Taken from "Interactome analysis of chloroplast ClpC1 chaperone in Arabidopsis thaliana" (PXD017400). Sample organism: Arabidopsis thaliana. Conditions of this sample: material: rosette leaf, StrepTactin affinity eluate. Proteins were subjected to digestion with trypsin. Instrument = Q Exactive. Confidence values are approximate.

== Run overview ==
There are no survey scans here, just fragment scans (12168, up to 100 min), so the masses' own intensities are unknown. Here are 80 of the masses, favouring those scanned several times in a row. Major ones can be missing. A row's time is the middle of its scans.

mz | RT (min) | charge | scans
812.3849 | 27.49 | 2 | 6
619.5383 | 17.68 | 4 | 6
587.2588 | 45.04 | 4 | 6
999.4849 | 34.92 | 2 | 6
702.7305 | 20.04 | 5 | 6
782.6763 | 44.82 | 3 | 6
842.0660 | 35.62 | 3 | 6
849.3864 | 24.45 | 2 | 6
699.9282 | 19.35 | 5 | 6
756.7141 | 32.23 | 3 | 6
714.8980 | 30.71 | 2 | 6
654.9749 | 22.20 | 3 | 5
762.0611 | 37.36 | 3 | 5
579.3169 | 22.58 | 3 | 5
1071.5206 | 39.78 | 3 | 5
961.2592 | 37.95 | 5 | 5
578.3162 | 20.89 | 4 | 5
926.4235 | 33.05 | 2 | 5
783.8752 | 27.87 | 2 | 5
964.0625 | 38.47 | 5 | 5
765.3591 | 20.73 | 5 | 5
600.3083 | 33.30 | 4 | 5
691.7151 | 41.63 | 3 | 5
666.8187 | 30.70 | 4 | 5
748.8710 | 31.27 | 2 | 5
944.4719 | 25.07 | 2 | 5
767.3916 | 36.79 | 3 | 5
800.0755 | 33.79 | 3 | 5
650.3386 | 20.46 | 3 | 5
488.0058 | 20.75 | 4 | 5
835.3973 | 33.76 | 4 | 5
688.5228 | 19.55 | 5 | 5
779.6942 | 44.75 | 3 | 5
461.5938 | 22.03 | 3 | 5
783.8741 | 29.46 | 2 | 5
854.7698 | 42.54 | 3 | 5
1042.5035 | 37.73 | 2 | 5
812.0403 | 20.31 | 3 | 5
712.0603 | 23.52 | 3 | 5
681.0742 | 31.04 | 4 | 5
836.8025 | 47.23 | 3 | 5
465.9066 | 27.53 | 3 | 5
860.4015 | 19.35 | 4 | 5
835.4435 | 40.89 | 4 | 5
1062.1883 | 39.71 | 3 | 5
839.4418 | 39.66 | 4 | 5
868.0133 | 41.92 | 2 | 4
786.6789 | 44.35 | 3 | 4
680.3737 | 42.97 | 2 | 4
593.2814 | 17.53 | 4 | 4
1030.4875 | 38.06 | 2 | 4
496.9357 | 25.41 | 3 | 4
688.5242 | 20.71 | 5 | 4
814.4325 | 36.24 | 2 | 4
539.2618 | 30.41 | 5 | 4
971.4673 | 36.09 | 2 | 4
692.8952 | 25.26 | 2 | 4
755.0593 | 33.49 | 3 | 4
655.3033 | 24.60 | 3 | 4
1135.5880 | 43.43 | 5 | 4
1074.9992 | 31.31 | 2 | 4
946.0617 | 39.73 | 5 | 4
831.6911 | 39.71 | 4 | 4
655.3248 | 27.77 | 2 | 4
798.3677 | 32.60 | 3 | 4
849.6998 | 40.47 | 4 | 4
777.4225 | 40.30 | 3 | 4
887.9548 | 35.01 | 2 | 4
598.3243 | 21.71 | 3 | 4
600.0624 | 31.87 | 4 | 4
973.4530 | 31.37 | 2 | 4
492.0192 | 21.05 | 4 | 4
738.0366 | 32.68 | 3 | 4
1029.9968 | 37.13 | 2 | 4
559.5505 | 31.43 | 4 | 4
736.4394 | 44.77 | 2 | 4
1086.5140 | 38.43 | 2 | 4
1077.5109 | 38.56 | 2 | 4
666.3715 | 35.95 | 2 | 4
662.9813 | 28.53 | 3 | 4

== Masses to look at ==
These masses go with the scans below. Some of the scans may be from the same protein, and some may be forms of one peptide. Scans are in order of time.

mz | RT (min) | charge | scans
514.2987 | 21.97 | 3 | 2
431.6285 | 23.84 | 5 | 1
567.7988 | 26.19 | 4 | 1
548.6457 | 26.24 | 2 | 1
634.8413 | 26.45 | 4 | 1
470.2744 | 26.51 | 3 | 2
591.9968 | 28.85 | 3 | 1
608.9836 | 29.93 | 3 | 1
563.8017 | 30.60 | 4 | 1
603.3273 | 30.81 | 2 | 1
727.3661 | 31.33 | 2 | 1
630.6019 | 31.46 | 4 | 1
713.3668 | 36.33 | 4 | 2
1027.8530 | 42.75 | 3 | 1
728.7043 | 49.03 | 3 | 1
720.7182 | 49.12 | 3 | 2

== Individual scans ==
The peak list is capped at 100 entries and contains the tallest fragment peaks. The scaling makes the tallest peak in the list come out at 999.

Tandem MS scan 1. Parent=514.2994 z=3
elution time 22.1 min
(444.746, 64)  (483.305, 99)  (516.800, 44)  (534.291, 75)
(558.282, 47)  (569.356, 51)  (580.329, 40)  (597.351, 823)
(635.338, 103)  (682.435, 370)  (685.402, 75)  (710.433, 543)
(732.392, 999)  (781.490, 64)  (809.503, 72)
Ranking:
- RAAALNIVPTSTGAAK [good, 90%]
From: Glyceraldehyde-3-phosphate dehydrogenase GAPB, chloroplastic (GAPB, P25857) (or a close relative)
Fragment assignments: 534.291 (y6+) | 635.338 (y7+ +T) | 732.392 (y8+ +P) | 483.305 (b5+) | 597.351 (b6+ +N) | 710.433 (b7+ +I) | 809.503 (b8+ +V) | 569.356 (a6+) | 682.435 (a7+)

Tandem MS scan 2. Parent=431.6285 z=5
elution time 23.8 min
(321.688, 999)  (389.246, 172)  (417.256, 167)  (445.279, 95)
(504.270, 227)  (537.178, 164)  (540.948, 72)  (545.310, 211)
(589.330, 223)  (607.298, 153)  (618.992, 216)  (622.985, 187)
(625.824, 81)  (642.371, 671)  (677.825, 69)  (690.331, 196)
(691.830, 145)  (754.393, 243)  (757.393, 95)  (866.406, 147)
Ranking:
- IWAYIKEHDLQDPQNKR [firm, 99%]
From: hypothetical protein (At4g34290, A0A178UX40)
Fragment assignments: 417.256 (y3+ +NKR) | 545.310 (y4+ +Q) | 642.371 (y5+ +P) | 321.688 (y5++) | 757.393 (y6+ +D) | 625.824 (y10++) | 690.331 (y11++ +E) | 754.393 (y12++ +K) | 540.948 (y13+++ +I) | 618.992 (y15+++ +AY)

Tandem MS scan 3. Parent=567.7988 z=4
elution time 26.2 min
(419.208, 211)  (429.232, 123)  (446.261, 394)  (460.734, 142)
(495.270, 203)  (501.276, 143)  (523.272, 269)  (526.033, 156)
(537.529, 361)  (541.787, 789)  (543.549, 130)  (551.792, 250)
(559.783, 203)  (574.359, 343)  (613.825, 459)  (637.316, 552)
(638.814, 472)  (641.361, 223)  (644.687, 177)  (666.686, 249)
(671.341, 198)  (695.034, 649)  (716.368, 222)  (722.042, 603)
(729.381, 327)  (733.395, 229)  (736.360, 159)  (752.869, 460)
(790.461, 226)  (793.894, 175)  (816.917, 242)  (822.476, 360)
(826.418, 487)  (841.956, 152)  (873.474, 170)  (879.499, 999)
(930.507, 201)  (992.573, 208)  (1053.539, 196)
Ranking:
- NASHLLKYDSM(ox)LGTFKAEVK [firm, 99%]
From: Glyceraldehyde-3-phosphate dehydrogenase GAPB, chloroplastic (GAPB, P25857)
Fragment assignments: 446.261 (y4+) | 574.359 (y5+ +K) | 822.476 (y7+ +TF) | 879.499 (y8+ +G) | 992.573 (y9+ +L) | 613.825 (y11++ +SM(ox)) | 671.341 (y12++ +D) | 752.869 (y13++ +Y) | 816.917 (y14++ +K) | 873.474 (y15++ +L) | 695.034 (y18+++ +SHL) | 523.272 (b5+) | 638.814 (b11++) | 429.232 (y4-NH3+) | 495.270 (a5+)

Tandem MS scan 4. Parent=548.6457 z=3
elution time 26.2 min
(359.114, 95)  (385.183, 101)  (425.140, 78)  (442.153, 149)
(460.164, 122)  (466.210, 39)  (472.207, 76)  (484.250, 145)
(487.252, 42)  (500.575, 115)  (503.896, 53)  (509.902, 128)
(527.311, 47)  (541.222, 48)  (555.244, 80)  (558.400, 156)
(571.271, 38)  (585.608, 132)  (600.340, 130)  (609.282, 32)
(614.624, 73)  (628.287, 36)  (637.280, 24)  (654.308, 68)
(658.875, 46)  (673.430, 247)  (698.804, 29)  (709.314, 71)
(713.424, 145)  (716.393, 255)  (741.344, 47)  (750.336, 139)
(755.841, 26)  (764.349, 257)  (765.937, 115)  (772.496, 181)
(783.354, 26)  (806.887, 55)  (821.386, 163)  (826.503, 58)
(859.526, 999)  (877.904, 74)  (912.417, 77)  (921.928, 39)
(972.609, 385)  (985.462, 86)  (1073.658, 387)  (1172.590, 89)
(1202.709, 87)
Ranking:
- IVDNETISVDGKLIK [firm, 99%]
From: Glyceraldehyde-3-phosphate dehydrogenase GAPB, chloroplastic (GAPB, P25857)
Fragment assignments: 558.400 (y5+) | 673.430 (y6+ +D) | 772.496 (y7+ +V) | 859.526 (y8+ +S) | 972.609 (y9+ +I) | 1073.658 (y10+ +T) | 1202.709 (y11+ +E) | 658.875 (y12++ +N) | 716.393 (y13++ +D) | 765.937 (y14++ +V) | 571.271 (b5+) | 654.308 (b6-H2O+)

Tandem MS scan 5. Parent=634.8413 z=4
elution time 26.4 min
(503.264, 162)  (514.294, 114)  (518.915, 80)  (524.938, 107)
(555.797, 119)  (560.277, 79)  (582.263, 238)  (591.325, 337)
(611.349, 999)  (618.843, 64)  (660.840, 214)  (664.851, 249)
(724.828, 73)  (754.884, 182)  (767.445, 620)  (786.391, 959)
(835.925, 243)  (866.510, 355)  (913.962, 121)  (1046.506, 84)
Ranking:
- GIM(ox)KPRPVSQAM(ox)QDVVGVPEIPR [good, 90%]
From: hypothetical protein (At4g34290, A0A178UX40)
Fragment assignments: 514.294 (y4+) | 611.349 (y5+ +P) | 767.445 (y7+ +GV) | 866.510 (y8+ +V) | 555.797 (b10++) | 591.325 (b11++ +A) | 664.851 (b12++ +M(ox)) | 786.391 (b14++ +QD) | 835.925 (b15++ +V) | 913.962 (b17++ +VG) | 618.843 (p-CH4SO++++)

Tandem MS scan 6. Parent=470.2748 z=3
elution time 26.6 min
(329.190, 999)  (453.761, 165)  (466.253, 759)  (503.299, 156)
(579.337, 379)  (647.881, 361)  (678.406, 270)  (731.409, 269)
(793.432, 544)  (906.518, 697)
Ranking:
- KQFVIDVLHPGR [firm, 99%]
From: Small ribosomal subunit protein eS24z (RPS24A, Q9SS17) (or a close relative)
Fragment assignments: 329.190 (y3+ +PGR) | 466.253 (y4+ +H) | 579.337 (y5+ +L) | 678.406 (y6+ +V) | 793.432 (y7+ +D) | 906.518 (y8+ +I) | 453.761 (y8++) | 503.299 (b4+) | 731.409 (b6+ +ID)

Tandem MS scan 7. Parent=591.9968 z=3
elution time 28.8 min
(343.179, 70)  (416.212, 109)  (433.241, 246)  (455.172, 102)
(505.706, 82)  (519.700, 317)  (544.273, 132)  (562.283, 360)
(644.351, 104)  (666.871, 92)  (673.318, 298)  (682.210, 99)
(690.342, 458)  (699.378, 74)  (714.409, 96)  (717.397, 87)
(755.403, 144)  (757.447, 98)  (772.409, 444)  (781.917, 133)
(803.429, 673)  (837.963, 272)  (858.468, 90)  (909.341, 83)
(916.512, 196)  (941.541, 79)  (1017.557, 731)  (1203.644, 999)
Ranking:
- VLETKWTLLQEQGTK [firm, 99%]
From: Keratin, type II cytoskeletal 6A (KRT6A, P02538, Homo sapiens) (or a close relative), a common contaminant
Fragment assignments: 433.241 (y4+) | 562.283 (y5+ +E) | 690.342 (y6+ +Q) | 803.429 (y7+ +L) | 916.512 (y8+ +L) | 1017.557 (y9+ +T) | 1203.644 (y10+ +W) | 837.963 (y14++) | 858.468 (b7+) | 416.212 (y4-NH3+) | 544.273 (y5-H2O+) | 673.318 (y6-NH3+) | 772.409 (y13-H2O++) | 755.403 (b13-NH3++)

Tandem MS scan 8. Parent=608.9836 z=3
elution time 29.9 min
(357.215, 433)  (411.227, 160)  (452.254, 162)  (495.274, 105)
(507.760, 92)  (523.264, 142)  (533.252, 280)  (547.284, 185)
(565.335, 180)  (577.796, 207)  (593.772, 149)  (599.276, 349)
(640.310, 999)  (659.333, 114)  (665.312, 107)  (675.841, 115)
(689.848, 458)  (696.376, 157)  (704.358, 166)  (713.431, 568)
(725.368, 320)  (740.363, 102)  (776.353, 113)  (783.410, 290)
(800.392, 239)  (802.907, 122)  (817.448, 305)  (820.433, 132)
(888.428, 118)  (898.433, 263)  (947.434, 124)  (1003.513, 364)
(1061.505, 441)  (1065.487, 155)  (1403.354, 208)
Ranking:
- NASHLLKYDSMLGTFK [firm, 99%]
From: Glyceraldehyde-3-phosphate dehydrogenase GAPB, chloroplastic (GAPB, P25857)
Fragment assignments: 452.254 (y4+) | 565.335 (y5+ +L) | 696.376 (y6+ +M) | 783.410 (y7+ +S) | 898.433 (y8+ +D) | 1061.505 (y9+ +Y) | 820.433 (y14++) | 523.264 (b5+)

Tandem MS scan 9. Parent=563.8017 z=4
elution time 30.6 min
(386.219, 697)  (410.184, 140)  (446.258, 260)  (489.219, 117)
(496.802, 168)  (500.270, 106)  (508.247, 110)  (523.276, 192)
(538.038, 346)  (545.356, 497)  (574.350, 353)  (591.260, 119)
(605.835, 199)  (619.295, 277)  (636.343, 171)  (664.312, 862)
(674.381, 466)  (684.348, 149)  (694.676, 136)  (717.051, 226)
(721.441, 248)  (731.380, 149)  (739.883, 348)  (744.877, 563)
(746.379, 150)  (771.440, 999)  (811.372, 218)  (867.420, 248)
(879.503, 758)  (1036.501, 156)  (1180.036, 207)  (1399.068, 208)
Against scan 3, this peptide measures about 15.99 Da lighter. Recurring here: that scan's b5+, y4+, y5+ and y8+. Shifted by that mass, divided by the ion's charge: scan 3's y11++ to 605.835, y13++ to 744.877.
Ranking:
- NASHLLKYDSMLGTFKAEVK [good, 90%]
From: Glyceraldehyde-3-phosphate dehydrogenase GAPB, chloroplastic (GAPB, P25857)
Fragment assignments: 446.258 (y4+) | 574.350 (y5+ +K) | 721.441 (y6+ +F) | 879.503 (y8+ +GT) | 496.802 (y9++ +L) | 605.835 (y11++ +SM) | 744.877 (y13++ +YD) | 410.184 (b4+) | 523.276 (b5+ +L) | 636.343 (b6+ +L)

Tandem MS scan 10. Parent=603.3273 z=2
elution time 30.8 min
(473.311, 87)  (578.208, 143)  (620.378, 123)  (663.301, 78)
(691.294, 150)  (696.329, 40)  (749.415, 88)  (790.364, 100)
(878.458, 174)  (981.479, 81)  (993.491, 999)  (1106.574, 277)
Ranking: not identified

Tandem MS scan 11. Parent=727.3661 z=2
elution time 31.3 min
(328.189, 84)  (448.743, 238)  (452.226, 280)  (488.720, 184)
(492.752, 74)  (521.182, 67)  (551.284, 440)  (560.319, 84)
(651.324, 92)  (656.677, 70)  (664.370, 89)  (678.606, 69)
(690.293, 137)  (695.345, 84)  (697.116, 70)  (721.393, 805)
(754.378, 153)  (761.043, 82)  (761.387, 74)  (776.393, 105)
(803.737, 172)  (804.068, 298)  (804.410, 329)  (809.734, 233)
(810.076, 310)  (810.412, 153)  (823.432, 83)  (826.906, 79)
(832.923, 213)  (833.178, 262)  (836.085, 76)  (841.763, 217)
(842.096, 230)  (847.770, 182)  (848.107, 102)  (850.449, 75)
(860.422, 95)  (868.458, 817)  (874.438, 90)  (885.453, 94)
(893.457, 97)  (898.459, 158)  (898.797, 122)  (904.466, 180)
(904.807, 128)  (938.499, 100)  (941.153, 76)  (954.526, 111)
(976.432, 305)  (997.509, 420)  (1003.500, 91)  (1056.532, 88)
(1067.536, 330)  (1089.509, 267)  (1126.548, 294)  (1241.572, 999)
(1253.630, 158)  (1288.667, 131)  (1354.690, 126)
Ranking:
- VLDEEFGIVKGTM(ox) [firm, 99%]
From: Glyceraldehyde-3-phosphate dehydrogenase GAPB, chloroplastic (GAPB, P25857)
Fragment assignments: 452.226 (y4+) | 551.284 (y5+ +V) | 664.370 (y6+ +I) | 721.393 (y7+ +G) | 868.458 (y8+ +F) | 997.509 (y9+ +E) | 1126.548 (y10+ +E) | 1241.572 (y11+ +D) | 328.189 (b3+ +VLD) | 1288.667 (b12+) | 850.449 (y8-H2O+)

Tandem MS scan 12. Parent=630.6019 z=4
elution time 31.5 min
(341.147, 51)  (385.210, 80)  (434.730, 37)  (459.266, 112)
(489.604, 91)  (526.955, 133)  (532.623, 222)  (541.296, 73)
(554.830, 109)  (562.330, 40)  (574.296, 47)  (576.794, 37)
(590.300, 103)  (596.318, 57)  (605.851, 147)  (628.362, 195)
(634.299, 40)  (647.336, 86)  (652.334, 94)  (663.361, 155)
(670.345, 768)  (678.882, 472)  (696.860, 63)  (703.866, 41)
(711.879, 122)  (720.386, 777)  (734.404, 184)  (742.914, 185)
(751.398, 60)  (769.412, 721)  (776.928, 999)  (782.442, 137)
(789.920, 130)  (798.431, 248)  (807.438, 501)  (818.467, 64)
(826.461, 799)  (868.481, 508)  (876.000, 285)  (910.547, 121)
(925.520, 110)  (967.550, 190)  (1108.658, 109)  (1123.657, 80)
Ranking:
- KDSPLEVVVLNDSGGVKNASHLLK [good, 90%]
From: Glyceraldehyde-3-phosphate dehydrogenase GAPB, chloroplastic (GAPB, P25857)
Fragment assignments: 782.442 (y7+) | 910.547 (y8+ +K) | 1123.657 (y11+ +GGV) | 562.330 (y11++) | 605.851 (y12++ +S) | 663.361 (y13++ +D) | 720.386 (y14++ +N) | 776.928 (y15++ +L) | 826.461 (y16++ +V) | 876.000 (y17++ +V) | 925.520 (y18++ +V) | 541.296 (b5+) | 670.345 (b6+ +E) | 769.412 (b7+ +V) | 385.210 (b7++) | 868.481 (b8+ +V) | 967.550 (b9+ +V) | 711.879 (y14-NH3++) | 652.334 (b6-H2O+) | 751.398 (b7-H2O+)

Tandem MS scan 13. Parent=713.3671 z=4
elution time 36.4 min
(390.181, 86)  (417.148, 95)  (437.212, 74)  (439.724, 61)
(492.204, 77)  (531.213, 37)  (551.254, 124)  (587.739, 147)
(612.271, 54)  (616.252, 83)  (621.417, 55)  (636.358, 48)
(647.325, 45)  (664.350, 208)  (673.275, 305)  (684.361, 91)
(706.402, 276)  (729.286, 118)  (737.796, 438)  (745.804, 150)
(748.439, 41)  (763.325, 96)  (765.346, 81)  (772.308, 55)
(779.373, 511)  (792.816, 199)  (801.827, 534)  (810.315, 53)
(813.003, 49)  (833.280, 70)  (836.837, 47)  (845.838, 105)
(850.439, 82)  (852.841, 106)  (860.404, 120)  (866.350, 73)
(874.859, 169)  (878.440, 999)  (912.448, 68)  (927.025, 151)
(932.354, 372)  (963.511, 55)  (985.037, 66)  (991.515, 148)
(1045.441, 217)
Ranking: not identified

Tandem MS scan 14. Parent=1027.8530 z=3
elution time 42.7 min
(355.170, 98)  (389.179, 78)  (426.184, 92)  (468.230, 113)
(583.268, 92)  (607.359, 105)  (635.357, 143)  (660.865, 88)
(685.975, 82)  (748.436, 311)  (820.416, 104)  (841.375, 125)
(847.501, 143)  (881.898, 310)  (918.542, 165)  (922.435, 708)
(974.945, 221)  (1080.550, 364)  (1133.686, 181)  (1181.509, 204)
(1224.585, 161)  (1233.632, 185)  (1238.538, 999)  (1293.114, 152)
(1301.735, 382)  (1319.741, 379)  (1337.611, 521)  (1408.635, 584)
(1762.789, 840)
Ranking:
- VVDLAHLVASKWPGAEAVGSGDPLEDFC(pam)K [tentative, 40%]
From: Glyceraldehyde-3-phosphate dehydrogenase GAPB, chloroplastic (GAPB, P25857), if the peptide is right
Fragment assignments: 468.230 (y3+ +FC(pam)K) | 922.435 (y7+) | 1181.509 (y10+ +SGD) | 1238.538 (y11+ +G) | 1337.611 (y12+ +V) | 1408.635 (y13+ +A) | 1762.789 (y17+) | 881.898 (y17++) | 974.945 (y18++ +W) | 635.357 (b6+) | 748.436 (b7+ +L) | 847.501 (b8+ +V) | 918.542 (b9+ +A) | 1133.686 (b11+ +SK) | 1319.741 (b12+ +W) | 1080.550 (b22++) | 1301.735 (b12-H2O+) | 607.359 (a6+)

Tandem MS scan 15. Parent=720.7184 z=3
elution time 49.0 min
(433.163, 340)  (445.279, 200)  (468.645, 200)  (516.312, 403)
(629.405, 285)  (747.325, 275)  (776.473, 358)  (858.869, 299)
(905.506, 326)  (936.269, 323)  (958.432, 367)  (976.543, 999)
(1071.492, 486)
Ranking:
- ISNPYGDPNILAEFIAGQLK [good, 90%]
From: Small ribosomal subunit protein uS3c (rps3, P56798)
Fragment assignments: 445.279 (y4+) | 516.312 (y5+ +A) | 629.405 (y6+ +I) | 776.473 (y7+ +F) | 905.506 (y8+ +E) | 976.543 (y9+ +A) | 747.325 (b7+) | 958.432 (b9+ +PN) | 1071.492 (b10+ +I)

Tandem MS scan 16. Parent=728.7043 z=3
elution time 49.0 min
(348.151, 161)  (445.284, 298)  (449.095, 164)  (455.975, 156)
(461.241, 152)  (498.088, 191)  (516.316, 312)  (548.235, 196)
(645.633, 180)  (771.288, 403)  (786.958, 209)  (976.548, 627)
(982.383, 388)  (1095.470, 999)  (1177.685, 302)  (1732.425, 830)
Ranking:
- ISNPYGDPNILAEFIAGQLK plus an aluminium ion in place of three protons (+23.958 Da), site not determined [tentative, 40%]
From: Small ribosomal subunit protein uS3c (rps3, P56798), if the peptide is right
Fragment assignments: 445.284 (y4+) | 516.316 (y5+ +A) | 976.548 (y9+) | 771.288 (b7+) | 982.383 (b9+ +PN) | 1095.470 (b10+ +I) | 461.241 (internal LAEF)

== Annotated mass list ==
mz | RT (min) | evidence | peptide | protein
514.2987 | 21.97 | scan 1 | RAAALNIVPTSTGAAK | GAPB (or a close relative)
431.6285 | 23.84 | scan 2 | IWAYIKEHDLQDPQNKR | hypothetical protein (A0A178UX40)
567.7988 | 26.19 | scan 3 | NASHLLKYDSM(ox)LGTFKAEVK | GAPB
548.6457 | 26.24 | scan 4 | IVDNETISVDGKLIK | GAPB
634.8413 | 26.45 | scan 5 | GIM(ox)KPRPVSQAM(ox)QDVVGVPEIPR | hypothetical protein (A0A178UX40)
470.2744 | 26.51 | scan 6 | KQFVIDVLHPGR | RPS24A (or a close relative)
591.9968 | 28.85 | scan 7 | VLETKWTLLQEQGTK | KRT6A of Homo sapiens (or a close relative), a contaminant
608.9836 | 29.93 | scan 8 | NASHLLKYDSMLGTFK | GAPB
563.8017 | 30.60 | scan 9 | NASHLLKYDSMLGTFKAEVK | GAPB
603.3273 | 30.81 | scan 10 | unassigned | -
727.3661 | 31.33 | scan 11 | VLDEEFGIVKGTM(ox) | GAPB
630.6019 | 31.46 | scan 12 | KDSPLEVVVLNDSGGVKNASHLLK | GAPB
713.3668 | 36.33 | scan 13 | unassigned | -
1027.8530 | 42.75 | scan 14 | VVDLAHLVASKWPGAEAVGSGDPLEDFC(pam)K (only a guess) | GAPB, if the peptide is right
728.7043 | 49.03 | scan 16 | ISNPYGDPNILAEFIAGQLK and an aluminium ion in place of three protons (+23.958 Da), position not fixed by the fragments (only a guess) | rps3, if the peptide is right
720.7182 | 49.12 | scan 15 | ISNPYGDPNILAEFIAGQLK | rps3

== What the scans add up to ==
- Scans 1, 3, 4, 8, 9, 11 and 12: 6 peptides of Glyceraldehyde-3-phosphate dehydrogenase GAPB, chloroplastic (GAPB, P25857). These scans cover residues 104-155, 246-258 and 282-297 of its 447 residues. 1 of the peptides could also come from a close relative. Scan 14 may belong here too.
- Scans 2 and 5: 2 peptides of hypothetical protein (At4g34290, A0A178UX40). These scans cover residues 67-89 and 96-112 of its 144 residues.